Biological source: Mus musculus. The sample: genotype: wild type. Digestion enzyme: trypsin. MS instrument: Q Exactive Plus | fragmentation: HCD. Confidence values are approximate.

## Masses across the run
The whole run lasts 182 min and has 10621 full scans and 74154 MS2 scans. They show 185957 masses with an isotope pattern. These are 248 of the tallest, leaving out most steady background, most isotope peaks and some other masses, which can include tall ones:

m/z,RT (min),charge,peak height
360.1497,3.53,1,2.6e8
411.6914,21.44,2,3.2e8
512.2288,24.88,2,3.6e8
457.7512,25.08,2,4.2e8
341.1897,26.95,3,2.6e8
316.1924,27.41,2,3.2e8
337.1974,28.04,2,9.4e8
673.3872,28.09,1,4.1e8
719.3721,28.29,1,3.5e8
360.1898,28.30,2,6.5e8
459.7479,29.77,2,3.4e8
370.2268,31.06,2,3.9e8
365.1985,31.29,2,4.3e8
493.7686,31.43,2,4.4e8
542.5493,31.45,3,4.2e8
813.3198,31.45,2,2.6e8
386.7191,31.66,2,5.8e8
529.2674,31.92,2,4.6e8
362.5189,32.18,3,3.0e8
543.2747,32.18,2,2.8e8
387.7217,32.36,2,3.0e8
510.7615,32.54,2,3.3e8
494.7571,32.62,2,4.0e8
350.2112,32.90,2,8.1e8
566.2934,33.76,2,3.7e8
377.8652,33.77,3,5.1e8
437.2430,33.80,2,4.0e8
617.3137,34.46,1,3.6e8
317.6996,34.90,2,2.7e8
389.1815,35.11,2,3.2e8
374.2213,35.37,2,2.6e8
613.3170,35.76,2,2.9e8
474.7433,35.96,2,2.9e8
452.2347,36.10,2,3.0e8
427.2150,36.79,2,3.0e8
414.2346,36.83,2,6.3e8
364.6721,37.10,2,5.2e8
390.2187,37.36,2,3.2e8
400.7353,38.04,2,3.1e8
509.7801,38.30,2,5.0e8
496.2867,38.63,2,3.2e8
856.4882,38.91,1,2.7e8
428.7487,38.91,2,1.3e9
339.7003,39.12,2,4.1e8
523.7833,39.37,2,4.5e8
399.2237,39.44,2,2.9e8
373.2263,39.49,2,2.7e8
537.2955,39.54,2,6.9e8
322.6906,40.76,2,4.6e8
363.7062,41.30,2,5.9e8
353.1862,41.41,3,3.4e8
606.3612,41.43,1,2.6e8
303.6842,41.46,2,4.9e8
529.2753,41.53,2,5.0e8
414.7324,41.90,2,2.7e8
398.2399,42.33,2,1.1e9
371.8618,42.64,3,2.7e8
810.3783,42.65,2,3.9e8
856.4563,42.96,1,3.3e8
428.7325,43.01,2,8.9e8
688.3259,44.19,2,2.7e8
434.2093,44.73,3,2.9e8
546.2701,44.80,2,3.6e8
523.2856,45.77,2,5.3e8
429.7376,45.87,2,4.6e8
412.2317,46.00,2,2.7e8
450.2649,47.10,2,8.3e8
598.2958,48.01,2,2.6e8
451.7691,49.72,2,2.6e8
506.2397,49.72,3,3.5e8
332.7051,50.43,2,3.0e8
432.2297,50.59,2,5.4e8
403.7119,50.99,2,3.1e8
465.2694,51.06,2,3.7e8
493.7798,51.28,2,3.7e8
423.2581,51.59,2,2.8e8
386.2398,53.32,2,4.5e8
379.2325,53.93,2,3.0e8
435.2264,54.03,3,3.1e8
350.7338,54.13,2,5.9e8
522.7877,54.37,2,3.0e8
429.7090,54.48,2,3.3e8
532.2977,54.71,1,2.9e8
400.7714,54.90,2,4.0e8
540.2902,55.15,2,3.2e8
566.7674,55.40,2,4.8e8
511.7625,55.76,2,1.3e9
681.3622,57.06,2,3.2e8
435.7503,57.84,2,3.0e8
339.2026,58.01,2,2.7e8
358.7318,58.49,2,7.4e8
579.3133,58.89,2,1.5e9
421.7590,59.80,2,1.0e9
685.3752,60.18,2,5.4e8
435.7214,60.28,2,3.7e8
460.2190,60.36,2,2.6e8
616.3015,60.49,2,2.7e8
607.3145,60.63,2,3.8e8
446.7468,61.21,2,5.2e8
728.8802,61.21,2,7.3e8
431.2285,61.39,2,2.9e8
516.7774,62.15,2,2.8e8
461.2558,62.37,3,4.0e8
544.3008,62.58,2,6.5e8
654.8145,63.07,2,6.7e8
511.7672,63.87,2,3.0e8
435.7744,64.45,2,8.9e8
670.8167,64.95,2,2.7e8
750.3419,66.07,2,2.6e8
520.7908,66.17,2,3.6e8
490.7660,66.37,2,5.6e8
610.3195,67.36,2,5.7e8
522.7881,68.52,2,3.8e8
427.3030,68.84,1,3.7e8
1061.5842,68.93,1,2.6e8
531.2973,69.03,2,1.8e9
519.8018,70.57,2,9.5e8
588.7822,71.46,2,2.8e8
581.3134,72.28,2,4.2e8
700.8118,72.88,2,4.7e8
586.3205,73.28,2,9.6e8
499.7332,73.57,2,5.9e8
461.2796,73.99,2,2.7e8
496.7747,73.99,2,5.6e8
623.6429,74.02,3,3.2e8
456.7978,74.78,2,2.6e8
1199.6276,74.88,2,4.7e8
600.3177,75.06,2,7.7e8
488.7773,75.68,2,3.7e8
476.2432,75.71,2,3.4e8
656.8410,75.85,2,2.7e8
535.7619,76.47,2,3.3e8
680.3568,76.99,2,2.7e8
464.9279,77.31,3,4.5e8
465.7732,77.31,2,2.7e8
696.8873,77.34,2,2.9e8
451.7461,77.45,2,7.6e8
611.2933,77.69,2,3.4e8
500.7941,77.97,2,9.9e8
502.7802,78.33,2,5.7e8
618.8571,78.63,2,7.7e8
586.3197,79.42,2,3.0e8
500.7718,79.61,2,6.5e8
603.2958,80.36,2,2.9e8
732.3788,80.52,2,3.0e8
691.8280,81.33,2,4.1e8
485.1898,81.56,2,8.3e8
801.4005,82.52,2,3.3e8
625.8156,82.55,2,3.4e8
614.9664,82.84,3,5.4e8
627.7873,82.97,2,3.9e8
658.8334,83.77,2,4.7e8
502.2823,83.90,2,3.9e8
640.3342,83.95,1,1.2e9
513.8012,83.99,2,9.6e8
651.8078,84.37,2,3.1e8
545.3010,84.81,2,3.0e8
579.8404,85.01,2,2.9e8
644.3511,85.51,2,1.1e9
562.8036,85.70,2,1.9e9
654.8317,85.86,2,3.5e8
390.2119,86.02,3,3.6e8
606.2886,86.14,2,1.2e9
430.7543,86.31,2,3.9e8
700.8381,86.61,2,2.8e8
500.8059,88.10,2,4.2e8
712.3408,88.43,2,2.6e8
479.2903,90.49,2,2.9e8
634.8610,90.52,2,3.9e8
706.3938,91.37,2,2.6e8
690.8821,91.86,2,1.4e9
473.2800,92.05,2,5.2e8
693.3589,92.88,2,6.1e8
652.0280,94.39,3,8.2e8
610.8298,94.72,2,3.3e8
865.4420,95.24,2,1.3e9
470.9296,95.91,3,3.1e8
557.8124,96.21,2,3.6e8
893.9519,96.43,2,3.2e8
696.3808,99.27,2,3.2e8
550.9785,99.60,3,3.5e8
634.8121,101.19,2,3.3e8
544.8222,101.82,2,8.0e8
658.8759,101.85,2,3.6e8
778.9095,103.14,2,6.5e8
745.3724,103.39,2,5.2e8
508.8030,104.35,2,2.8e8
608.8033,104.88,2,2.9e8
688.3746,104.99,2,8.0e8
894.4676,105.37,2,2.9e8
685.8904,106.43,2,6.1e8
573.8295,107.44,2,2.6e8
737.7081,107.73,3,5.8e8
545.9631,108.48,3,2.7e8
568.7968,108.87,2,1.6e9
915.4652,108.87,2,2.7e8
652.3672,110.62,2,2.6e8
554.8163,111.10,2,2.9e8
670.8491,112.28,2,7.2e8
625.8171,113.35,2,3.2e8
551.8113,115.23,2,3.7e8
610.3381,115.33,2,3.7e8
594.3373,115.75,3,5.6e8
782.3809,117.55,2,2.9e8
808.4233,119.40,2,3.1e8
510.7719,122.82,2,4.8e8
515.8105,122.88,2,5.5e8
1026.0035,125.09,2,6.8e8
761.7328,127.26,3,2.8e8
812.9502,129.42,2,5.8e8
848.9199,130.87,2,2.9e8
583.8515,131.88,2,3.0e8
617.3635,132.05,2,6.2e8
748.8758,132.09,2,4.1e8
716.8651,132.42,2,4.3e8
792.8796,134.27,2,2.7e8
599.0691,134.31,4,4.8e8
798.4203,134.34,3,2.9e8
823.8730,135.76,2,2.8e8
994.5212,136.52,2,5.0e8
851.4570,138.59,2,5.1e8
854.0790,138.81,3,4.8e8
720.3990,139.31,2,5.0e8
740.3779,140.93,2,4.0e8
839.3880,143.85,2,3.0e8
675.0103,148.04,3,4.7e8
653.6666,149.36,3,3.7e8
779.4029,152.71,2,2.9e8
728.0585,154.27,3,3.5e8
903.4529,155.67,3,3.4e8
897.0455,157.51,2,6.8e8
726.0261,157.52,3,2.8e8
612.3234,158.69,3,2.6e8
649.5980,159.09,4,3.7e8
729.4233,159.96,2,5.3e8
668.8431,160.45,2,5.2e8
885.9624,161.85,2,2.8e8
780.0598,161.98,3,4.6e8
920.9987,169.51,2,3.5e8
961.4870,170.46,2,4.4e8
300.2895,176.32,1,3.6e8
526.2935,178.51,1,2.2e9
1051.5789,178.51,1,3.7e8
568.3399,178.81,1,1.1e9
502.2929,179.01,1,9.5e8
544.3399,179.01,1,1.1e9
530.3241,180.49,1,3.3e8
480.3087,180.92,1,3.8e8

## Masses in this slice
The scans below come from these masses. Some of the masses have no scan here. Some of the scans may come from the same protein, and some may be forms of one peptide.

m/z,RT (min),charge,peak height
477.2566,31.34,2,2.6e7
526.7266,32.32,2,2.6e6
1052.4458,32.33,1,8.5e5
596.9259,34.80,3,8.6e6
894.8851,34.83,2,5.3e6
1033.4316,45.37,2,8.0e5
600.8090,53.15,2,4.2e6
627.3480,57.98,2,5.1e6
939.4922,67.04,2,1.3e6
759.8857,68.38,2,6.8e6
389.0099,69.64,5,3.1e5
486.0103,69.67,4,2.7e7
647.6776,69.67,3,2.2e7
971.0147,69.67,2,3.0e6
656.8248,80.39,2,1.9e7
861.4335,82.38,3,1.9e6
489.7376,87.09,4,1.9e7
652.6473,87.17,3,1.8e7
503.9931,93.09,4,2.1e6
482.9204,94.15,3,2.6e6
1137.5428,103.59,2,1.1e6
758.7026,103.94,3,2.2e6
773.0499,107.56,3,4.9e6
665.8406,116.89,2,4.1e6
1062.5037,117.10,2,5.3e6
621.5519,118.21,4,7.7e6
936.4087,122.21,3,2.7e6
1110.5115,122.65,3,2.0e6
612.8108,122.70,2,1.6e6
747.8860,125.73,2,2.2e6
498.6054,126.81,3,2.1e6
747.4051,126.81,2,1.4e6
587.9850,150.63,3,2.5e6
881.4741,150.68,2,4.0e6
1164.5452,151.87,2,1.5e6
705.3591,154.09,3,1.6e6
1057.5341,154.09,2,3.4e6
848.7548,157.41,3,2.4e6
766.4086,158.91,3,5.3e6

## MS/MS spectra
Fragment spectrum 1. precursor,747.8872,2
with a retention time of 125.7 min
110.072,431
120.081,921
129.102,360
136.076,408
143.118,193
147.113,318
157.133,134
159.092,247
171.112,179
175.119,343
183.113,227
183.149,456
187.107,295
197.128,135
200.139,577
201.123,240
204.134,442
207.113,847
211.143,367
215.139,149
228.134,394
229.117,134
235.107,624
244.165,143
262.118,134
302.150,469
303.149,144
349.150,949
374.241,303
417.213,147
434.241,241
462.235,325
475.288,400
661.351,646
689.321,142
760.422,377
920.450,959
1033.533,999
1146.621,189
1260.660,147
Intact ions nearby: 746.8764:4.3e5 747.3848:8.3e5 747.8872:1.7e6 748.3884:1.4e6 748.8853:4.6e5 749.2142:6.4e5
Peak labels: 147.113 = y1, 204.134 = y2, 374.241 = y4, 475.288 = y5, 661.351 = y7, 760.422 = y8, 920.450 = y9, 1033.533 = y10, 1146.621 = y11, 1260.660 = y12, 235.107 = b2, 349.150 = b3, 462.235 = b4, 129.102 = y1-H2O, 187.107 = y2-NH3, 207.113 = a2, 434.241 = a4, 143.118 = internal GI-CO, 171.112 = internal GI, 200.139 = internal NI-CO, 228.134 = internal NI, 262.118 = internal FN, 120.081 = immonium F
Plausible peptides: {"SFNILC[+57.0215]VGETGIGK": 0.99}
Source protein: Septin-8 (Septin8, Q8CHH9) (or a close relative)

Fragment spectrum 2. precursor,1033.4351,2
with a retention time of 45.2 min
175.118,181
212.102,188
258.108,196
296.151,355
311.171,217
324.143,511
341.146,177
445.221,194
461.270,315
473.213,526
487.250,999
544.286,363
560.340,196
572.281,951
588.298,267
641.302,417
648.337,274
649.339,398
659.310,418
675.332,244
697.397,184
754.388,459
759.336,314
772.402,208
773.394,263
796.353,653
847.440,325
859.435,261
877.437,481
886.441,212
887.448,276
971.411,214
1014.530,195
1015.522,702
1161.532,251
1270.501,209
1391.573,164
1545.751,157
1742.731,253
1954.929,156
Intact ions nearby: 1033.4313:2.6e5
Peak labels: 796.353 = y7, 1742.731 = y16, 324.143 = b2, 1270.501 = b11, 296.151 = a2
Plausible peptides: {"HWTGADC[+57.0215]GTHFPHNDDAK": 0.60, "other": 0.40}
Source protein: Disintegrin and metalloproteinase domain-containing protein 22 (Adam22, Q9R1V6), if the peptide is right

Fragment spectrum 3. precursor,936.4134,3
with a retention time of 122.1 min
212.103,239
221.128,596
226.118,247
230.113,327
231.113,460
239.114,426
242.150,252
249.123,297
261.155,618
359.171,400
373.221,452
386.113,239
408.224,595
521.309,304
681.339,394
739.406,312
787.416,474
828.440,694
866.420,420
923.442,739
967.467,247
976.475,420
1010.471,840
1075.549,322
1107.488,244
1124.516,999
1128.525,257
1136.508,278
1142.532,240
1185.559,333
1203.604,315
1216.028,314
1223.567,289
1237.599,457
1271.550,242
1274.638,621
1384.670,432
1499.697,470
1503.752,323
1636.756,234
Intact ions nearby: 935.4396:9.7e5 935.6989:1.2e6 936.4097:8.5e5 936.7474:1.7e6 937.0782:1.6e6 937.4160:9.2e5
Peak labels: 261.155 = y2, 408.224 = y3, 521.309 = y4, 681.339 = y5, 866.420 = y8, 923.442 = y9, 1010.471 = y10, 1124.516 = y11, 1237.599 = y12, 1384.670 = y13, 1499.697 = y14, 1636.756 = y15, 1216.028 = y21(2+), 249.123 = b2, 1107.488 = y11-NH3, 1271.550 = y22-NH3(2+), 231.113 = b2-H2O, 359.171 = b3-H2O, 221.128 = a2, 212.103 = internal TQ-H2O, 230.113 = internal TQ
Plausible peptides: {"FTQC[+57.0215]NVEEYHDFLNSGGGAC[+57.0215]LFNK": 0.99}
Source protein: Disintegrin and metalloproteinase domain-containing protein 22 (Adam22, Q9R1V6)

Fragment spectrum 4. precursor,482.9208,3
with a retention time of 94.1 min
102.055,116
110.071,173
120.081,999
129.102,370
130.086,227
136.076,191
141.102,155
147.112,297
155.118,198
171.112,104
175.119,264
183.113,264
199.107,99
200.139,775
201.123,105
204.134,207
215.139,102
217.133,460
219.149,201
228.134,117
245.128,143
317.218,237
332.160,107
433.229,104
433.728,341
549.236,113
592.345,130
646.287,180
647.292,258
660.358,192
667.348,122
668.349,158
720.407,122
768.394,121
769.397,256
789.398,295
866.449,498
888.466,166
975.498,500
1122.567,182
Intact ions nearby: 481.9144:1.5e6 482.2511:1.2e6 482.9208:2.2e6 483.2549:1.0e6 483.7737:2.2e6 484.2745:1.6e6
Peak labels: 175.119 = y1, 660.358 = y4, 789.398 = y5, 888.466 = y6, 975.498 = y7, 1122.567 = y8, 228.134 = b2, 200.139 = a2, 332.160 = internal PFS, 102.055 = immonium E, 120.081 = immonium F
Plausible peptides: {"NLPFSVENK[+57.0215]WR": 0.70, "other": 0.30}
Source protein: Cytochrome c oxidase subunit 7C, mitochondrial (Cox7c, P17665), if the peptide is right

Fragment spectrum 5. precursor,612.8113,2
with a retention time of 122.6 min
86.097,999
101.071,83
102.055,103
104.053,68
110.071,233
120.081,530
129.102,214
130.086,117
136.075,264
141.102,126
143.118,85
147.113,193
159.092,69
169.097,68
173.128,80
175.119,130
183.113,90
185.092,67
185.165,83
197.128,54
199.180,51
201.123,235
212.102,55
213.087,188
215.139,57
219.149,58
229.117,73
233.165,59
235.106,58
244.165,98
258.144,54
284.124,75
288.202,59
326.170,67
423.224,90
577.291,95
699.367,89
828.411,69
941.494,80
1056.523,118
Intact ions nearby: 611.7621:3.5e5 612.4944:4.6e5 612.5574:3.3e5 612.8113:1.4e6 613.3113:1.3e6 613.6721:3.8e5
Peak labels: 147.113 = y1, 423.224 = y3, 699.367 = y5, 828.411 = y6, 941.494 = y7, 1056.523 = y8, 577.291 = y9(2+), 169.097 = b2, 284.124 = b3, 129.102 = y1-H2O, 130.086 = y1-NH3, 258.144 = y2-H2O, 141.102 = a2, 185.092 = internal PD-CO, 201.123 = internal DL-CO, 213.087 = internal PD, 229.117 = internal DL, 326.170 = internal PDL, 86.097 = immonium L/I, 102.055 = immonium E, 120.081 = immonium F, 136.075 = immonium Y
Plausible peptides: {"APDLEYLFEK": 0.99}
Source protein: Succinate dehydrogenase assembly factor 2, mitochondrial (Sdhaf2, Q8C6I2)

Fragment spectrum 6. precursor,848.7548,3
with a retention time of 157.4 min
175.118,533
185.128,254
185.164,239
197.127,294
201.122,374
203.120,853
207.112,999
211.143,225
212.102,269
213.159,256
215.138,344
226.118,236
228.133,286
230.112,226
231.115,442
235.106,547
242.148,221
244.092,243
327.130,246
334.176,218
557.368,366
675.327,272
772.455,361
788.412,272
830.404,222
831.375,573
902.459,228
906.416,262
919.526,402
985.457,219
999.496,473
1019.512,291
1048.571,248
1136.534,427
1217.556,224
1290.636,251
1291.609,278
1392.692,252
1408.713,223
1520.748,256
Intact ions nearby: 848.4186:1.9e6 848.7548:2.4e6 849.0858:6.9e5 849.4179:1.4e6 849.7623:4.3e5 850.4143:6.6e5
Peak labels: 557.368 = y5, 772.455 = y7, 919.526 = y8, 1408.713 = y12, 235.106 = b2, 334.176 = b3, 1136.534 = b9, 1520.748 = y13-NH3, 985.457 = b16-H2O(2+), 207.112 = a2, 327.130 = internal PND
Plausible peptides: {"SFVLEFHFEPNDYFTNPVLTK": 0.90}
Source protein: Nucleosome assembly protein 1-like 4 (Nap1l4, Q78ZA7)

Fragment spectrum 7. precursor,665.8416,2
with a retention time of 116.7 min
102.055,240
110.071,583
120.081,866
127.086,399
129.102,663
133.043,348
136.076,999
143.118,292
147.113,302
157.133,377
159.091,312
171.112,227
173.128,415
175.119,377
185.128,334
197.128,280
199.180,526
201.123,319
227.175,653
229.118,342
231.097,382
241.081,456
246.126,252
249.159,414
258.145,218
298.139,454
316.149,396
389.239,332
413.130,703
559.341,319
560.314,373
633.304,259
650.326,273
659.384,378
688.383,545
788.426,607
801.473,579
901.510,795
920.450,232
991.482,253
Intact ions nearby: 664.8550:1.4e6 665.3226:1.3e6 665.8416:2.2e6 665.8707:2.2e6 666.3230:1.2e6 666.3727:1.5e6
Peak labels: 147.113 = y1, 389.239 = y3, 559.341 = y5, 688.383 = y6, 801.473 = y7, 129.102 = y1-H2O, 258.145 = y2-H2O, 241.081 = b2-H2O, 413.130 = b4-H2O, 102.055 = a1, 231.097 = a2
Plausible peptides: {"EEGDVLEAVLEK": 0.90}
Source protein: Reticulon-3 (Rtn3, Q9ES97)
Apparently also in the isolation window: IDSILEVVQTGR, 2+, precursor 665.37. Ions: 175.119 = y1, 229.118 = b2, 316.149 = b3, 560.314 = y5, 659.384 = y6, 788.426 = y7, 901.510 = y8

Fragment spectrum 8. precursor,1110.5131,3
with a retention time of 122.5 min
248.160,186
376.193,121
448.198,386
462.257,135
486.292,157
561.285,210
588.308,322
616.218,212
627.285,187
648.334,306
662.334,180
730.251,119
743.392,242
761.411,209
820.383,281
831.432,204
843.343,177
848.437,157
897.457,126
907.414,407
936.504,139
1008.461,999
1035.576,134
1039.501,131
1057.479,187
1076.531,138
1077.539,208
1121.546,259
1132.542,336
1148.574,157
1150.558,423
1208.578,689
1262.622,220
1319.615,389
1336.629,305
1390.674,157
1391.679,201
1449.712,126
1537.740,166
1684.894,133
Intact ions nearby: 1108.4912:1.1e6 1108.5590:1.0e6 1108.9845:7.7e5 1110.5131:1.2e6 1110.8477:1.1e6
Peak labels: 248.160 = y2, 462.257 = y4, 648.334 = y5, 820.383 = y7, 907.414 = y8, 1008.461 = y9, 1121.546 = y10, 1208.578 = y11, 1336.629 = y12, 1449.712 = y13, 448.198 = b3, 561.285 = b4, 662.334 = b5, 848.437 = b7, 1150.558 = b10, 1319.615 = y12-NH3, 743.392 = b6-H2O, 1132.542 = b10-H2O, 616.218 = internal PNSSN[+0.9840]D
Plausible peptides: {"FYHITVSSSQPNSSN[+0.9840]DNIQSITSGDWDVTK isolated at M+1": 0.30, "FYHITVSSSQPN[+0.9840]SSNDNIQSITSGDWDVTK isolated at M+1": 0.30, "FYHITVSSSQPNSSNDN[+0.9840]IQSITSGDWDVTK isolated at M+1": 0.20, "FYHITVSSSQPNSSNDNIQSITSGDWDVTK isolated at M+2": 0.05}
Source protein: A-type potassium channel modulatory protein DPP6 (Dpp6, Q9Z218)

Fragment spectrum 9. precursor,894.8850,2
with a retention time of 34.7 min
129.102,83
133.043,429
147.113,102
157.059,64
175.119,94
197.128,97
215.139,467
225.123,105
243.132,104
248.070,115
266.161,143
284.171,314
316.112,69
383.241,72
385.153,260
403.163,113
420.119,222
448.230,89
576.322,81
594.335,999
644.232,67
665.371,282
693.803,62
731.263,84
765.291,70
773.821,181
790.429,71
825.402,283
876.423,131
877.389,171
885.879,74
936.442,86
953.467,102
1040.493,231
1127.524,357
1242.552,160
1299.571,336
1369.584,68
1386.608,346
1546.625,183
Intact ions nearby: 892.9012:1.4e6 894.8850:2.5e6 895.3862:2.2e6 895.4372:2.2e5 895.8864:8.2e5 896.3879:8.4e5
Peak labels: 147.113 = y1, 284.171 = y2, 383.241 = y3, 594.335 = y5, 665.371 = y6, 825.402 = y7, 953.467 = y8, 1040.493 = y9, 1127.524 = y10, 1242.552 = y11, 1299.571 = y12, 1386.608 = y13, 693.803 = y13(2+), 1546.625 = y14, 773.821 = y14(2+), 243.132 = b2, 403.163 = b3, 129.102 = y1-H2O, 266.161 = y2-H2O, 936.442 = y8-NH3, 1369.584 = y13-NH3, 225.123 = b2-H2O, 385.153 = b3-H2O, 644.232 = b6-H2O, 731.263 = b7-H2O, 215.139 = a2, 885.879 = prec-H2O(2+), 248.070 = internal C[+57.0215]S, 420.119 = internal C[+57.0215]SGN[+0.9840], 448.230 = internal PNVH, 133.043 = immonium C(cam)
Plausible peptides: {"EIC[+57.0215]SGN[+0.9840]SSQC[+57.0215]APNVHK": 0.99}
Source protein: Disintegrin and metalloproteinase domain-containing protein 22 (Adam22, Q9R1V6)

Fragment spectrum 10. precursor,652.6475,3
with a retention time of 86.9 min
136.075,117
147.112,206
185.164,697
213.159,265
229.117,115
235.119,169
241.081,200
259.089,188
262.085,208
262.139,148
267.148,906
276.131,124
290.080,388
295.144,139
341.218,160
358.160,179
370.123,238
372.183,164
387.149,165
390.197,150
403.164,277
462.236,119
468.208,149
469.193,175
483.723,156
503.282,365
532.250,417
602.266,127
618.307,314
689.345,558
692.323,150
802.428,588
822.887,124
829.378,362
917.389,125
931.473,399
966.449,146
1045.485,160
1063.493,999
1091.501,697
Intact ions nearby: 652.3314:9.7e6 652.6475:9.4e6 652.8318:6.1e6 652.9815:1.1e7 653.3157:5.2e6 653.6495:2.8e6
Peak labels: 147.112 = y1, 462.236 = y3, 692.323 = y5, 829.378 = y6, 966.449 = y7, 483.723 = y7(2+), 1063.493 = y8, 532.250 = y8(2+), 295.144 = b2, 1045.485 = y8-H2O, 822.887 = y13-NH3(2+), 267.148 = a2, 358.160 = internal EEV, 387.149 = internal QEE, 602.266 = internal PHHTE
Plausible peptides: {"FFQEEVIPHHTEWEK": 0.99}
Source protein: Long-chain specific acyl-CoA dehydrogenase, mitochondrial (Acadl, P51174)

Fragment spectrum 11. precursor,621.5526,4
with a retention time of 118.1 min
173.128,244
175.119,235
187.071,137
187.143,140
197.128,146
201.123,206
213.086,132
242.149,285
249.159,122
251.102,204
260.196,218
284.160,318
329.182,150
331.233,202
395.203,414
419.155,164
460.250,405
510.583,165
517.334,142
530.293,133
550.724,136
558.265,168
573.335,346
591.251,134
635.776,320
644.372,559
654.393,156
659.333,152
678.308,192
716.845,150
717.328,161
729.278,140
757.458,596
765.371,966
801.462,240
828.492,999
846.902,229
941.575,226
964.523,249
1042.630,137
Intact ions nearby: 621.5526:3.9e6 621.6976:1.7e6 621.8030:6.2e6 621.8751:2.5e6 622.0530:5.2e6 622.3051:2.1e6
Peak labels: 260.196 = y2, 331.233 = y3, 517.334 = y5, 654.393 = y6, 801.462 = y7, 964.523 = y8, 659.333 = y11(2+), 716.845 = y12(2+), 765.371 = y13(2+), 510.583 = y13(3+), 846.902 = y14(2+), 187.071 = b2, 678.308 = b6, 419.155 = b4-H2O, 329.182 = internal SLQ, 395.203 = internal HSVA, 729.278 = internal PDESHY
Plausible peptides: {"AN[+0.9840]YSLQIYPDESHYFHSVALK": 0.95}
Source protein: A-type potassium channel modulatory protein DPP6 (Dpp6, Q9Z218)

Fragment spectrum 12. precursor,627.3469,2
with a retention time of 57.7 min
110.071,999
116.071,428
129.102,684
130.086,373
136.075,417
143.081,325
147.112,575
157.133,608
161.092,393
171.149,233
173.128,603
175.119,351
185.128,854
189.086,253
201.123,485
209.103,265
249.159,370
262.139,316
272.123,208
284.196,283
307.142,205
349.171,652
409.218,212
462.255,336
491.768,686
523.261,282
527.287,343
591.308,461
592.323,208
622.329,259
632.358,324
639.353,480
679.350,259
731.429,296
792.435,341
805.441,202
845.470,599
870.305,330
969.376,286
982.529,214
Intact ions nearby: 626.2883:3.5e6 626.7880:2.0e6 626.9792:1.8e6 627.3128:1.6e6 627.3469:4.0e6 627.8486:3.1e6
Peak labels: 147.112 = y1, 262.139 = y2, 349.171 = y3, 462.255 = y4, 632.358 = y6, 731.429 = y7, 845.470 = y8, 982.529 = y9, 491.768 = y9(2+), 527.287 = y10(2+), 201.123 = b2, 409.218 = b4, 523.261 = b5, 622.329 = b6, 679.350 = b7, 792.435 = b8, 129.102 = y1-H2O, 130.086 = y1-NH3, 173.128 = a2, 157.133 = internal LA-CO, 185.128 = internal LA, 209.103 = internal AH, 284.196 = internal GII, 110.071 = immonium H
Plausible peptides: {"SLAHNVGIISDK": 0.99}
Source protein: Disintegrin and metalloproteinase domain-containing protein 22 (Adam22, Q9R1V6)

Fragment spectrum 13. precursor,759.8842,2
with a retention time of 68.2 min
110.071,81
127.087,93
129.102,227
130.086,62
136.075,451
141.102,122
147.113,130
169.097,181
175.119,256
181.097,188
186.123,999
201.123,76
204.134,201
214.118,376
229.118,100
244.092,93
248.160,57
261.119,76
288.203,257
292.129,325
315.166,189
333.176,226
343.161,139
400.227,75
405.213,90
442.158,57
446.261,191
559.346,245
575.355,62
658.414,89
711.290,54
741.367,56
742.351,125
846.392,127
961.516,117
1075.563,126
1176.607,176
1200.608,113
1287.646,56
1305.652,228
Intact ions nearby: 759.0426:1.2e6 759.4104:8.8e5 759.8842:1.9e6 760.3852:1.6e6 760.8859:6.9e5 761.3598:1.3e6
Peak labels: 147.113 = y1, 204.134 = y2, 333.176 = y3, 446.261 = y4, 559.346 = y5, 658.414 = y6, 961.516 = y9, 1075.563 = y10, 1176.607 = y11, 1305.652 = y12, 214.118 = b2, 343.161 = b3, 129.102 = y1-H2O, 130.086 = y1-NH3, 1287.646 = y12-H2O, 186.123 = a2, 315.166 = a3, 201.123 = internal TV, 229.118 = internal VE
Plausible peptides: {"NVETNN[+0.9840]STVLIEGK": 0.90}
Source protein: A-type potassium channel modulatory protein DPP6 (Dpp6, Q9Z218)

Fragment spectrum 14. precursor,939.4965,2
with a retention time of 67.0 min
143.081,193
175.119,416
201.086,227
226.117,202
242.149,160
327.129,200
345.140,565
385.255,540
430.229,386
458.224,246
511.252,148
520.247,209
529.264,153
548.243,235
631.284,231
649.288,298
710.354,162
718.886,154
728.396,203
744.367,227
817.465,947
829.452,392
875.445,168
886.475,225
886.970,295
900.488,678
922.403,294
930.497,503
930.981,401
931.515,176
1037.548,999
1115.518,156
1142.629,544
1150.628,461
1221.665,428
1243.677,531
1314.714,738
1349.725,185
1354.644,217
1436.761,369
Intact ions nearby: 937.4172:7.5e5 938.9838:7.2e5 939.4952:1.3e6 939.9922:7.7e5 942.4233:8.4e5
Peak labels: 175.119 = y1, 385.255 = y3, 728.396 = y6, 829.452 = y7, 900.488 = y8, 1037.548 = y9, 1150.628 = y10, 1221.665 = y11, 1349.725 = y12, 1436.761 = y13, 718.886 = y13(2+), 201.086 = b2, 529.264 = b5, 511.252 = b5-H2O, 710.354 = b7-H2O, 930.497 = prec-H2O(2+), 930.981 = prec-NH3(2+), 226.117 = internal QP, 242.149 = internal LQ
Plausible peptides: {"EALQSQALHATSQQPLR": 0.99}
Source protein: Septin-8 (Septin8, Q8CHH9)

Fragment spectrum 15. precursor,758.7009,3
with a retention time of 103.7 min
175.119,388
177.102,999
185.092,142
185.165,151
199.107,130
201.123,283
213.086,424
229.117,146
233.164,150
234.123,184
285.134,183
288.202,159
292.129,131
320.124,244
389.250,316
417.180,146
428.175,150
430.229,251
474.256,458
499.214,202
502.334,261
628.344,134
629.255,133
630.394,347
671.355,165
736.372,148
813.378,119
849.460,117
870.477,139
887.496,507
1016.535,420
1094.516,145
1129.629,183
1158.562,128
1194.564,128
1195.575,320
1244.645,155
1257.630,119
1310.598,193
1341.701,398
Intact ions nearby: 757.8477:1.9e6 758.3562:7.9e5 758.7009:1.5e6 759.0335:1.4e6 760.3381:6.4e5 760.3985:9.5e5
Peak labels: 175.119 = y1, 288.202 = y2, 389.250 = y3, 502.334 = y4, 630.394 = y5, 887.496 = y7, 1016.535 = y8, 1129.629 = y9, 1244.645 = y10, 1341.701 = y11, 671.355 = y11(2+), 213.086 = b2-H2O, 428.175 = b5-H2O, 499.214 = b6-H2O, 185.092 = internal SP, 199.107 = internal PT, 201.123 = internal DL-CO, 229.117 = internal DL, 417.180 = internal PTMS, 629.255 = internal PTMSPD
Plausible peptides: {"ETTGGAPTMSPDLEQEQLTIR": 0.99}
Source protein: Reticulon-3 (Rtn3, Q9ES97)

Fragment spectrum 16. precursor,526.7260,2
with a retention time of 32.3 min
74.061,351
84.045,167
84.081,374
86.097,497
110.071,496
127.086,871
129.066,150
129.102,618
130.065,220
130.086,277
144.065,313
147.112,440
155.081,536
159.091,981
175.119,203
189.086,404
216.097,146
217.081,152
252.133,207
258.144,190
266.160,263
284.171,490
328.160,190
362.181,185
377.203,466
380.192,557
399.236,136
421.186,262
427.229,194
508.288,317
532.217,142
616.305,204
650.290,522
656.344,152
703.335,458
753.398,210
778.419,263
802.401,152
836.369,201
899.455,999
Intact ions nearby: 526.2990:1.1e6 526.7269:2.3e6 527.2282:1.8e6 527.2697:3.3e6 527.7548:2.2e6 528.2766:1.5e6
Peak labels: 147.112 = y1, 421.186 = y3, 650.290 = y5, 836.369 = y6, 217.081 = b2, 129.102 = y1-H2O, 130.086 = y1-NH3, 532.217 = y4-NH3, 189.086 = a2, 74.061 = immonium T, 84.045 = immonium Q-NH3, 84.081 = immonium K-NH3, 159.091 = immonium W
Plausible peptides: {"DTWTQC[+57.0215]NK": 0.98}
Source protein: Disintegrin and metalloproteinase domain-containing protein 22 (Adam22, Q9R1V6)

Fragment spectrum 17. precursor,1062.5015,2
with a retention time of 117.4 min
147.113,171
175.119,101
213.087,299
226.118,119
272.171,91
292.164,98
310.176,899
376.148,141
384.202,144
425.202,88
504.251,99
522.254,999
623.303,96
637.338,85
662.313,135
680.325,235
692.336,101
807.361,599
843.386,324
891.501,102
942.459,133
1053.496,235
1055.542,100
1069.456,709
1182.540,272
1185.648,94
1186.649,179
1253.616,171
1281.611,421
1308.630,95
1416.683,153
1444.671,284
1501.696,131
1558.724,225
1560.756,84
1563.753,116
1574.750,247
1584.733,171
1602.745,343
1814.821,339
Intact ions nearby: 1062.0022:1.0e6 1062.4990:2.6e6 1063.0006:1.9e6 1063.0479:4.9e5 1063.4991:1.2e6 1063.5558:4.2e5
Peak labels: 175.119 = y1, 272.171 = y2, 1602.745 = b14, 504.251 = y4-H2O, 1584.733 = b14-H2O, 1053.496 = prec-H2O(2+)
Plausible peptides: {"AISEGRDQTQMWAQYSPR": 0.25, "QAPYEN[+0.9840]LNDQELGEYLAR": 0.10, "other": 0.65}

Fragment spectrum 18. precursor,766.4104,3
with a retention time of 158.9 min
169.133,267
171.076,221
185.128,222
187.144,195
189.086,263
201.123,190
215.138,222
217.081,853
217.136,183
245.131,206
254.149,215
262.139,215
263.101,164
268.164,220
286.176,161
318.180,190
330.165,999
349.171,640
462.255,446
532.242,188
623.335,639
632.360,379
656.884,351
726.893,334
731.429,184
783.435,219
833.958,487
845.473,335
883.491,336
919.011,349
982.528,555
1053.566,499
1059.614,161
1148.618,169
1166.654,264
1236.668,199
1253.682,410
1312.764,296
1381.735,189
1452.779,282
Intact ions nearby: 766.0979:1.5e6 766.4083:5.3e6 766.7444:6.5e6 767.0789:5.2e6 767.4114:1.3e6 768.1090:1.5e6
Relative to scan 12, this peptide measures about 1043.53 Da heavier. Recurring here: scan 12's y2, y3, y4, y6, y7, y8 and y9.
Peak labels: 262.139 = y2, 349.171 = y3, 462.255 = y4, 632.360 = y6, 731.429 = y7, 845.473 = y8, 982.528 = y9, 1053.566 = y10, 1166.654 = y11, 1253.682 = y12, 1381.735 = y13, 783.435 = y15(2+), 833.958 = y16(2+), 883.491 = y17(2+), 919.011 = y18(2+), 217.081 = b2, 330.165 = b3, 532.242 = b5, 189.086 = a2, 185.128 = internal LA, 187.144 = internal TL-CO, 201.123 = internal VT, 215.138 = internal TL, 217.136 = internal LM-CO, 245.131 = internal LM, 268.164 = internal TLA-H2O, 286.176 = internal TLA
Plausible peptides: {"TDLMAVTLAQSLAHNVGIISDK": 0.99}
Source protein: Disintegrin and metalloproteinase domain-containing protein 22 (Adam22, Q9R1V6)

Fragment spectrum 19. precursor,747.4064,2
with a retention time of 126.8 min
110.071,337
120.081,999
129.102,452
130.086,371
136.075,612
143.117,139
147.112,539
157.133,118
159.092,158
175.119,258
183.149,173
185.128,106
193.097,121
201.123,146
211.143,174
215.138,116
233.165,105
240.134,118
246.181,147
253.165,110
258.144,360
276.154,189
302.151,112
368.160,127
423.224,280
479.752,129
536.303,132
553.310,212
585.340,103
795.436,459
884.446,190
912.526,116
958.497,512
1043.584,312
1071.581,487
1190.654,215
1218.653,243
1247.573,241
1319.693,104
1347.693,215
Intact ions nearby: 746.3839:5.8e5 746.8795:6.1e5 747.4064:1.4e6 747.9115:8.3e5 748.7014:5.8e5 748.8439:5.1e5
Relative to scan 5, the neutral mass is about 269.19 Da heavier. Recurring here: that scan's y1 and y3. Shifted by that mass: that scan's b3 to 553.310 (b5 here).
Peak labels: 147.112 = y1, 276.154 = y2, 423.224 = y3, 536.303 = y4, 553.310 = b5, 795.436 = b7, 958.497 = b8, 479.752 = b8(2+), 1071.581 = b9, 1218.653 = b10, 1347.693 = b11, 129.102 = y1-H2O, 130.086 = y1-NH3, 258.144 = y2-H2O, 253.165 = b2-NH3, 1043.584 = a9, 1190.654 = a10, 1319.693 = a11, 120.081 = immonium F, 136.075 = immonium Y
Plausible peptides: {"LRAPDLEYLFEK": 0.99}
Source protein: Succinate dehydrogenase assembly factor 2, mitochondrial (Sdhaf2, Q8C6I2)

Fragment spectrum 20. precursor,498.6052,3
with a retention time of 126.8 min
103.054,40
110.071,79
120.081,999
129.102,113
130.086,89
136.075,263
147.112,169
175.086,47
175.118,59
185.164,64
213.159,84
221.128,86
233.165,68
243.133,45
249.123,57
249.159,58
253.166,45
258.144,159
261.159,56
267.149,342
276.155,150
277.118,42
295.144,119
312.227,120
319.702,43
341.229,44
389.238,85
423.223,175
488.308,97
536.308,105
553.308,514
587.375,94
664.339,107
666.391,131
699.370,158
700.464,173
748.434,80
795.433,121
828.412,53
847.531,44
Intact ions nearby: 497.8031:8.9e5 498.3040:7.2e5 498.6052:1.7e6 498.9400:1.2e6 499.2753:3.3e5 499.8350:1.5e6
The same neutral mass as scan 19, at another charge and at about the same time. Shared peaks include scan 19's b5, b7, y1, y2, y3 and y4.
Peak labels: 147.112 = y1, 276.155 = y2, 423.223 = y3, 536.308 = y4, 699.370 = y5, 828.412 = y6, 341.229 = b3, 553.308 = b5, 666.391 = b6, 795.433 = b7, 129.102 = y1-H2O, 130.086 = y1-NH3, 258.144 = y2-H2O, 253.166 = b2-NH3, 233.165 = internal LF-CO, 243.133 = internal LE, 249.123 = internal FE-CO, 261.159 = internal LF, 277.118 = internal FE, 120.081 = immonium F, 136.075 = immonium Y
Plausible peptides: {"LRAPDLEYLFEK": 0.99}
Source protein: Succinate dehydrogenase assembly factor 2, mitochondrial (Sdhaf2, Q8C6I2)

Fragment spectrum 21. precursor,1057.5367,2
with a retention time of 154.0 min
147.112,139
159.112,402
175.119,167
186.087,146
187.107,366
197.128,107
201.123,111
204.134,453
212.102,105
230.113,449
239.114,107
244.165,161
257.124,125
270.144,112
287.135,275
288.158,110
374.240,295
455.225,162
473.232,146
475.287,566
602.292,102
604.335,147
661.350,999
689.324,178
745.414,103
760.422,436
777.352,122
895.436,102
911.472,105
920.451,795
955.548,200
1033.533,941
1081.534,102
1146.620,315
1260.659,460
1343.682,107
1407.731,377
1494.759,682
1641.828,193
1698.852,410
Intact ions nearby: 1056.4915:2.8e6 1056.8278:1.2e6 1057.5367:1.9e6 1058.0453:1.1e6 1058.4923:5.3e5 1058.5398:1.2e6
Relative to scan 1, the neutral mass is about 619.30 Da heavier. Recurring here: that scan's y4, y5, y7, y8, y9, y10, y11 and y12. Moved by the same mass: that scan's b4 to 1081.534 (b10 here).
Peak labels: 147.112 = y1, 204.134 = y2, 374.240 = y4, 475.287 = y5, 604.335 = y6, 661.350 = y7, 760.422 = y8, 920.451 = y9, 1033.533 = y10, 1146.620 = y11, 1260.659 = y12, 1407.731 = y13, 1494.759 = y14, 1641.828 = y15, 1698.852 = y16, 187.107 = b2, 288.158 = b3, 473.232 = b5, 1081.534 = b10, 270.144 = b3-H2O, 455.225 = b5-H2O, 602.292 = b6-H2O, 689.324 = b7-H2O, 159.112 = a2, 186.087 = internal QG, 201.123 = internal VT, 212.102 = internal TQ-H2O, 230.113 = internal TQ, 287.135 = internal TQG
Plausible peptides: {"SVTQGFSFNILC[+57.0215]VGETGIGK": 0.99}
Source protein: Septin-8 (Septin8, Q8CHH9)

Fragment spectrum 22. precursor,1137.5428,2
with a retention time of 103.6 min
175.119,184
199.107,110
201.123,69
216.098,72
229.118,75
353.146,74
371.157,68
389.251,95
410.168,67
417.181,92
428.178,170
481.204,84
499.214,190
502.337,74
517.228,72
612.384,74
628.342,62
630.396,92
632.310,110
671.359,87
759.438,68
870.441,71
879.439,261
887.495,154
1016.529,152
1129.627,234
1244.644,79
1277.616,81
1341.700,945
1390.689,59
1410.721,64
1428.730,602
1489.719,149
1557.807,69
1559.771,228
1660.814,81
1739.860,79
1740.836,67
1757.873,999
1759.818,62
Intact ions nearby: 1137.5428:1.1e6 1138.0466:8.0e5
The same neutral mass as scan 15, in a different charge state and at about the same time. The peaks in common include scan 15's y4, y5, y7, y8, y9, y10, y11 and y11(2+).
Peak labels: 175.119 = y1, 389.251 = y3, 502.337 = y4, 630.396 = y5, 759.438 = y6, 887.495 = y7, 1016.529 = y8, 1129.627 = y9, 1244.644 = y10, 1341.700 = y11, 671.359 = y11(2+), 1428.730 = y12, 1559.771 = y13, 1660.814 = y14, 1757.873 = y15, 879.439 = y15(2+), 517.228 = b6, 612.384 = y5-H2O, 1410.721 = y12-H2O, 1739.860 = y15-H2O, 1740.836 = y15-NH3, 870.441 = y15-H2O(2+), 371.157 = b4-H2O, 428.178 = b5-H2O, 499.214 = b6-H2O, 199.107 = internal PT, 201.123 = internal DL-CO, 216.098 = internal TGG, 229.118 = internal DL, 417.181 = internal PTMS
Plausible peptides: {"ETTGGAPTMSPDLEQEQLTIR": 0.90}
Source protein: Reticulon-3 (Rtn3, Q9ES97)

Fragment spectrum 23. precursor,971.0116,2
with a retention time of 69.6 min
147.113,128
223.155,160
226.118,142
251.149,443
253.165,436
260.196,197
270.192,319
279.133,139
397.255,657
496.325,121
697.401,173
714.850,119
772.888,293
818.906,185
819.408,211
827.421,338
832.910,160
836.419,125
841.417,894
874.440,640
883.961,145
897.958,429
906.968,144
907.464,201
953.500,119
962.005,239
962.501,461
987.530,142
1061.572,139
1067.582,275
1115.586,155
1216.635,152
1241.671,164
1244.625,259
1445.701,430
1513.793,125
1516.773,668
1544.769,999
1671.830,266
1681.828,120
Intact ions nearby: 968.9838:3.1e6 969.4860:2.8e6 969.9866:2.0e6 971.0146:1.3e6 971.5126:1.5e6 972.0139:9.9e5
Peak labels: 147.113 = y1, 260.196 = y2, 397.255 = y3, 496.325 = y4, 697.401 = y6, 1067.582 = y9, 1671.830 = y14, 836.419 = y14(2+), 270.192 = b2, 874.440 = b7, 987.530 = b8, 1115.586 = b9, 1244.625 = b10, 1445.701 = b12, 1544.769 = b13, 772.888 = b13(2+), 1681.828 = b14, 841.417 = b14(2+), 897.958 = b15(2+), 827.421 = y14-H2O(2+), 253.165 = b2-NH3, 832.910 = b14-NH3(2+), 1216.635 = a10, 1516.773 = a13, 962.005 = prec-H2O(2+), 962.501 = prec-NH3(2+), 223.155 = internal HL-CO, 226.118 = internal PQ, 251.149 = internal HL
Plausible peptides: {"LRPQTYDLQESNVHLK": 0.99}
Source protein: Septin-8 (Septin8, Q8CHH9)

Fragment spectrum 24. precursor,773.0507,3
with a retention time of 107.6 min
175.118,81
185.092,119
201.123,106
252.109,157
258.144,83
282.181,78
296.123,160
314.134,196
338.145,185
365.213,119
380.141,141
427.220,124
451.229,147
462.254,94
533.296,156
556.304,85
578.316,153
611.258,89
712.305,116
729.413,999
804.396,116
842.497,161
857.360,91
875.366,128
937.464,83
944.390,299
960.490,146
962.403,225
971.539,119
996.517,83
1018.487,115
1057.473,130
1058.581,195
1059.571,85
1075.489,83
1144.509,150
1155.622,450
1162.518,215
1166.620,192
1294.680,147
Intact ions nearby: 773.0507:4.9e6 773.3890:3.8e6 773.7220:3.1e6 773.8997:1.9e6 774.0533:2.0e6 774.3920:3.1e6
Peak labels: 462.254 = y4, 533.296 = y5, 729.413 = y7, 365.213 = y7(2+), 842.497 = y8, 971.539 = y9, 1058.581 = y10, 1155.622 = y11, 578.316 = y11(2+), 338.145 = b3, 451.229 = b4, 611.258 = b5, 712.305 = b6, 875.366 = b7, 962.403 = b8, 1075.489 = b9, 1162.518 = b10, 258.144 = y2-H2O, 857.360 = b7-H2O, 944.390 = b8-H2O, 1057.473 = b9-H2O, 1144.509 = b10-H2O, 185.092 = internal SP, 201.123 = internal SL, 296.123 = internal PSE-H2O, 314.134 = internal PSE, 427.220 = internal PSEL
Plausible peptides: {"AEHIC[+57.0215]TYSLSPSELPVASVEK": 0.99}
Source protein: Reticulon-3 (Rtn3, Q9ES97)

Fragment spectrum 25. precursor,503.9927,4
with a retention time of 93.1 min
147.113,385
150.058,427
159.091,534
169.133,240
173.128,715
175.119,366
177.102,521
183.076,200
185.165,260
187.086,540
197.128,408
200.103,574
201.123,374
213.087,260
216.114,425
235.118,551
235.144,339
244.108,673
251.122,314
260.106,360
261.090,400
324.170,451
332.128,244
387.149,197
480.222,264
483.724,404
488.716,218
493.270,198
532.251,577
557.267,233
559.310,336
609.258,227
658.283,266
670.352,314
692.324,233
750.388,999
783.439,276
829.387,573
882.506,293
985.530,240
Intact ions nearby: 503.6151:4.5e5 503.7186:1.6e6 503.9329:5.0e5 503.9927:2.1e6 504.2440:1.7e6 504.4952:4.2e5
Against scan 10, the neutral mass is about 57.02 Da heavier. Recurring here: scan 10's y1, y5, y6, y7(2+) and y8(2+).
Peak labels: 147.113 = y1, 692.324 = y5, 829.387 = y6, 483.724 = y7(2+), 532.251 = y8(2+), 480.222 = b3, 177.102 = a1, 324.170 = a2, 387.149 = internal QEE, 159.091 = immonium W
Plausible peptides: {"[+57.0215]-FFQEEVIPHHTEWEK": 0.70, "other": 0.30}
Source protein: Long-chain specific acyl-CoA dehydrogenase, mitochondrial (Acadl, P51174), if the peptide is right

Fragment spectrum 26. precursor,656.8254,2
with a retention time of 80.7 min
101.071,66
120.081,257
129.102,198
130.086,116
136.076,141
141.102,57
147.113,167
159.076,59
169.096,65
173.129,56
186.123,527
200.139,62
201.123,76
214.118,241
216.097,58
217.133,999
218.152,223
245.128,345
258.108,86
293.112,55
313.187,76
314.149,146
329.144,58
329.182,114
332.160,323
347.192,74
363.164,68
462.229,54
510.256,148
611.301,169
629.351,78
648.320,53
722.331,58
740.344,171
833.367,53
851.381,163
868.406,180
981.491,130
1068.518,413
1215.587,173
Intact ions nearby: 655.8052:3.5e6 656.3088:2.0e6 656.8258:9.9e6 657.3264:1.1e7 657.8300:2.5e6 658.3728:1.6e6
Peak labels: 147.113 = y1, 218.152 = y2, 347.192 = y3, 510.256 = y4, 611.301 = y5, 740.344 = y6, 868.406 = y7, 981.491 = y8, 1068.518 = y9, 1215.587 = y10, 245.128 = b2, 332.160 = b3, 129.102 = y1-H2O, 130.086 = y1-NH3, 200.139 = y2-H2O, 201.123 = y2-NH3, 329.182 = y3-H2O, 722.331 = y6-H2O, 851.381 = y7-NH3, 314.149 = b3-H2O, 217.133 = a2, 258.108 = internal QE, 293.112 = internal YE, 101.071 = immonium Q, 120.081 = immonium F, 136.076 = immonium Y
Plausible peptides: {"PFSLQETYEAK": 0.99}
Source protein: Septin-8 (Septin8, Q8CHH9) (or a close relative)

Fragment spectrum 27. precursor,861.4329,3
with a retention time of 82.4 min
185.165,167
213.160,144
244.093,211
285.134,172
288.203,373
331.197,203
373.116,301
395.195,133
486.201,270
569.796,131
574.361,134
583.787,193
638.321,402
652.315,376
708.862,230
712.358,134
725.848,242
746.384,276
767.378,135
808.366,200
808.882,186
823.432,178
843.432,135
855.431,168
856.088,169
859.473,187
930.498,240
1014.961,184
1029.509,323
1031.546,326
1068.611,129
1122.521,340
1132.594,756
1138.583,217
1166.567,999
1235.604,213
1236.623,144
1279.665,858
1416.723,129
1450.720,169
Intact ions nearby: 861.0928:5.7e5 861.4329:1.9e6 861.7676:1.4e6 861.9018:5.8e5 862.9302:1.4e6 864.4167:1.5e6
Peak labels: 288.203 = y2, 746.384 = y6, 930.498 = y8, 1031.546 = y9, 1132.594 = y10, 1279.665 = y11, 1416.723 = y12, 708.862 = y12(2+), 244.093 = b2, 1029.509 = b8, 1166.567 = b9, 583.787 = b9(2+), 652.315 = b10(2+), 725.848 = b11(2+), 767.378 = b12-H2O(2+), 855.431 = prec-H2O(3+), 285.134 = internal HF
Plausible peptides: {"DQQQRPLYHHFTTAINTENIR": 0.99}
Source protein: Guanine nucleotide-binding protein subunit alpha-13 (Gna13, P27601)

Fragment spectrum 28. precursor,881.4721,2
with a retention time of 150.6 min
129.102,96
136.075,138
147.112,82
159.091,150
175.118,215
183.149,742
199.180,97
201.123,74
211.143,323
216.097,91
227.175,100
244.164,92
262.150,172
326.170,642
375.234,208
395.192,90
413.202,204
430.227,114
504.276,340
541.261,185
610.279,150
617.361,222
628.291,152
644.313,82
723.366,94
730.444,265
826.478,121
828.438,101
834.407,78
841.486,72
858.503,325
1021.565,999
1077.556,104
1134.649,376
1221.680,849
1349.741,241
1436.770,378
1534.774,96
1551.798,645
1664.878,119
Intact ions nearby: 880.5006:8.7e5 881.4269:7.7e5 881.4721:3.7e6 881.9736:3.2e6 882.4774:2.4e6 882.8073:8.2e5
Peak labels: 175.118 = y1, 262.150 = y2, 375.234 = y3, 504.276 = y4, 617.361 = y5, 730.444 = y6, 858.503 = y7, 1021.565 = y8, 1134.649 = y9, 1221.680 = y10, 1349.741 = y11, 1436.770 = y12, 1551.798 = y13, 1664.878 = y14, 211.143 = b2, 326.170 = b3, 413.202 = b4, 541.261 = b5, 628.291 = b6, 1534.774 = y13-NH3, 395.192 = b4-H2O, 610.279 = b6-H2O, 723.366 = b7-H2O, 183.149 = a2, 199.180 = internal LI-CO, 201.123 = internal SI, 216.097 = internal SQ, 227.175 = internal LI, 136.075 = immonium Y
Plausible peptides: {"PLDSQSIYQLIEISR": 0.99}
Source protein: Secretogranin-2 (Scg2, Q03517)

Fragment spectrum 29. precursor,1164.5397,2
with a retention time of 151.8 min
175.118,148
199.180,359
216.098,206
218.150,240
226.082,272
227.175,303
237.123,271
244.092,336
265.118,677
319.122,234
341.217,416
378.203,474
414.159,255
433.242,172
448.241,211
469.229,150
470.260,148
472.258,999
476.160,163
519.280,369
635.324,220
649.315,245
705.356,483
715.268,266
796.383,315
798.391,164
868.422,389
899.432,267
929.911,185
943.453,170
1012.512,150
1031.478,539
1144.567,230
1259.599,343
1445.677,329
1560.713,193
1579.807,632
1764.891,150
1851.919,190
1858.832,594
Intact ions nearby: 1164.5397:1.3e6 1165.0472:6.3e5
Peak labels: 218.150 = y2, 448.241 = y4, 519.280 = y5, 705.356 = y6, 868.422 = y7, 1031.478 = y8, 1144.567 = y9, 1259.599 = y10, 1445.677 = y11, 1560.713 = y12, 1858.832 = y15, 929.911 = y15(2+), 227.175 = b2, 341.217 = b3, 470.260 = b4, 199.180 = a2, 216.098 = internal NE-CO, 226.082 = internal NE-H2O, 244.092 = internal NE, 414.159 = internal PSND, 715.268 = internal PSNDWD
Plausible peptides: {"LINEPSNDWDIYYWATEAK": 0.99}
Source protein: Succinate dehydrogenase assembly factor 2, mitochondrial (Sdhaf2, Q8C6I2)

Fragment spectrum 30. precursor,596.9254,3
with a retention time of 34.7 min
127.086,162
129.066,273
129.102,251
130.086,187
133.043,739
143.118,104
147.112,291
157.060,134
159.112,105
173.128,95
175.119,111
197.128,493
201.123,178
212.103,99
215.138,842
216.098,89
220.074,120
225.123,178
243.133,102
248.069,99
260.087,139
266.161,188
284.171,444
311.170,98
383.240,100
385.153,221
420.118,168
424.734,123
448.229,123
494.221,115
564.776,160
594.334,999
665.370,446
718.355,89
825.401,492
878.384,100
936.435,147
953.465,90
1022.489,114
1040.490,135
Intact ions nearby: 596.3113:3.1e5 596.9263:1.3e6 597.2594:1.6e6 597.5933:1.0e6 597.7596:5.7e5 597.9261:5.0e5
The same neutral mass as scan 9, at another charge and at about the same time. The peaks in common include that scan's y1, y2, y3, y5, y6, y7, y8 and y9.
Peak labels: 147.112 = y1, 284.171 = y2, 383.240 = y3, 594.334 = y5, 665.370 = y6, 825.401 = y7, 953.465 = y8, 1040.490 = y9, 243.133 = b2, 129.102 = y1-H2O, 130.086 = y1-NH3, 266.161 = y2-H2O, 936.435 = y8-NH3, 1022.489 = y9-H2O, 225.123 = b2-H2O, 385.153 = b3-H2O, 215.138 = a2, 212.103 = internal PN, 216.098 = internal SQ, 220.074 = internal C[+57.0215]S-CO, 248.069 = internal C[+57.0215]S, 260.087 = internal SGN[+0.9840], 311.170 = internal PNV, 420.118 = internal C[+57.0215]SGN[+0.9840], 448.229 = internal PNVH, 133.043 = immonium C(cam)
Plausible peptides: {"EIC[+57.0215]SGN[+0.9840]SSQC[+57.0215]APNVHK": 0.85, "other": 0.15}
Source protein: Disintegrin and metalloproteinase domain-containing protein 22 (Adam22, Q9R1V6)

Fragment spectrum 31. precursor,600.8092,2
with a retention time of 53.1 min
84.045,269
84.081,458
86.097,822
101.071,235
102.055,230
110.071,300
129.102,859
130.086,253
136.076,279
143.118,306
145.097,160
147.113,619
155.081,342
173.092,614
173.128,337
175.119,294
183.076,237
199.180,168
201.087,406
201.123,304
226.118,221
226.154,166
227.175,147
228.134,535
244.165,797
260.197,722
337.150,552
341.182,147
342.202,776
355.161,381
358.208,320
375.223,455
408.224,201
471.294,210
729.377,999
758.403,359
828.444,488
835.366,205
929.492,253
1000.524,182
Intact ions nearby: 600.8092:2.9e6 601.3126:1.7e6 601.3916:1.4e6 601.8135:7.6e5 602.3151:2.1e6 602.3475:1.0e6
Peak labels: 147.113 = y1, 244.165 = y2, 358.208 = y3, 471.294 = y4, 729.377 = y6, 828.444 = y7, 929.492 = y8, 1000.524 = y9, 201.087 = b2, 129.102 = y1-H2O, 130.086 = y1-NH3, 226.154 = y2-H2O, 341.182 = y3-NH3, 183.076 = b2-H2O, 355.161 = b4-H2O, 102.055 = a1, 173.092 = a2, 173.128 = internal TV-CO, 201.123 = internal TV, 228.134 = internal LN, 84.045 = immonium E-H2O, 84.081 = immonium K-NH3, 86.097 = immonium L/I
Plausible peptides: {"EAATVEELNPK": 0.99}
Source protein: Nucleosome assembly protein 1-like 4 (Nap1l4, Q78ZA7)

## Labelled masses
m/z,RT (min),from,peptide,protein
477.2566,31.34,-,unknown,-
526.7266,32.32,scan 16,DTWTQC[+57.0215]NK,Adam22
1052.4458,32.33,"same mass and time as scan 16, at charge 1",DTWTQC[+57.0215]NK,Adam22
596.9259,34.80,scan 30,EIC[+57.0215]SGN[+0.9840]SSQC[+57.0215]APNVHK,Adam22
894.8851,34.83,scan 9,EIC[+57.0215]SGN[+0.9840]SSQC[+57.0215]APNVHK,Adam22
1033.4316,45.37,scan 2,HWTGADC[+57.0215]GTHFPHNDDAK (uncertain),"Adam22, if the peptide is right"
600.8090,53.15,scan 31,EAATVEELNPK,Nap1l4
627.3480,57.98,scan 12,SLAHNVGIISDK,Adam22
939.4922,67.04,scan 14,EALQSQALHATSQQPLR,Septin8
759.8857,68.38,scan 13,NVETNN[+0.9840]STVLIEGK,Dpp6
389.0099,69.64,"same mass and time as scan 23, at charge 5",LRPQTYDLQESNVHLK,Septin8
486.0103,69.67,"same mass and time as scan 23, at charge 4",LRPQTYDLQESNVHLK,Septin8
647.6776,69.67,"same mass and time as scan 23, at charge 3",LRPQTYDLQESNVHLK,Septin8
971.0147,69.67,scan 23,LRPQTYDLQESNVHLK,Septin8
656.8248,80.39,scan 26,PFSLQETYEAK,Septin8 (or a close relative)
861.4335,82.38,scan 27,DQQQRPLYHHFTTAINTENIR,Gna13
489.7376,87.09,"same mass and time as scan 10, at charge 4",FFQEEVIPHHTEWEK,Acadl
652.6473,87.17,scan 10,FFQEEVIPHHTEWEK,Acadl
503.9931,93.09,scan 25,[+57.0215]-FFQEEVIPHHTEWEK (uncertain),"Acadl, if the peptide is right"
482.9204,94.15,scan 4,NLPFSVENK[+57.0215]WR (uncertain),"Cox7c, if the peptide is right"
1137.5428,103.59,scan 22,ETTGGAPTMSPDLEQEQLTIR,Rtn3
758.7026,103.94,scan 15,ETTGGAPTMSPDLEQEQLTIR,Rtn3
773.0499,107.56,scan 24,AEHIC[+57.0215]TYSLSPSELPVASVEK,Rtn3
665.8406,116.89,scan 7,EEGDVLEAVLEK,Rtn3
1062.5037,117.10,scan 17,AISEGRDQTQMWAQYSPR (only a guess),-
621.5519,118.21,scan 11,AN[+0.9840]YSLQIYPDESHYFHSVALK,Dpp6
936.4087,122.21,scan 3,FTQC[+57.0215]NVEEYHDFLNSGGGAC[+57.0215]LFNK,Adam22
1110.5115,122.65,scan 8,FYHITVSSSQPNSSN[+0.9840]DNIQSITSGDWDVTK isolated at M+1 (uncertain),Dpp6
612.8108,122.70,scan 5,APDLEYLFEK,Sdhaf2
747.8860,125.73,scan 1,SFNILC[+57.0215]VGETGIGK,Septin8 (or a close relative)
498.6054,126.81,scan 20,LRAPDLEYLFEK,Sdhaf2
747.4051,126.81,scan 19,LRAPDLEYLFEK,Sdhaf2
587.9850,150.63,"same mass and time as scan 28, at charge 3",PLDSQSIYQLIEISR,Scg2
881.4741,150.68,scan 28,PLDSQSIYQLIEISR,Scg2
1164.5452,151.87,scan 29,LINEPSNDWDIYYWATEAK,Sdhaf2
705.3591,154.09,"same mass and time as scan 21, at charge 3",SVTQGFSFNILC[+57.0215]VGETGIGK,Septin8
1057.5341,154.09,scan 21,SVTQGFSFNILC[+57.0215]VGETGIGK,Septin8
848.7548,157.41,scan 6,SFVLEFHFEPNDYFTNPVLTK,Nap1l4
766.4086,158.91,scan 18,TDLMAVTLAQSLAHNVGIISDK,Adam22

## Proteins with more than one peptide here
- Scans 1, 14, 21, 23 and 26: 5 peptides of Septin-8 (Septin8, Q8CHH9). These scans cover residues 38-57, 83-98, 319-329 and 406-422 of its 429 residues. 2 of the peptides could also come from a close relative.
- Scans 3, 9, 12, 16, 18 and 30: 5 peptides of Disintegrin and metalloproteinase domain-containing protein 22 (Adam22, Q9R1V6). These scans cover residues 361-382, 412-435, 512-527 and 586-593 of its 904 residues. Scan 2 may belong here too.
- Scans 5, 19, 20 and 29: 3 peptides of Succinate dehydrogenase assembly factor 2, mitochondrial (Sdhaf2, Q8C6I2). These scans cover residues 106-124 and 151-162 of its 164 residues.
- Scans 6 and 31: 2 peptides of Nucleosome assembly protein 1-like 4 (Nap1l4, Q78ZA7). These scans cover residues 147-157 and 203-223 of its 375 residues.
- Scans 7, 15, 22 and 24: 3 peptides of Reticulon-3 (Rtn3, Q9ES97). These scans cover residues 208-228, 617-628 and 664-684 of its 964 residues.
- Scans 8, 11 and 13: 3 peptides of A-type potassium channel modulatory protein DPP6 (Dpp6, Q9Z218). These scans cover residues 108-121, 399-428 and 751-771 of its 804 residues.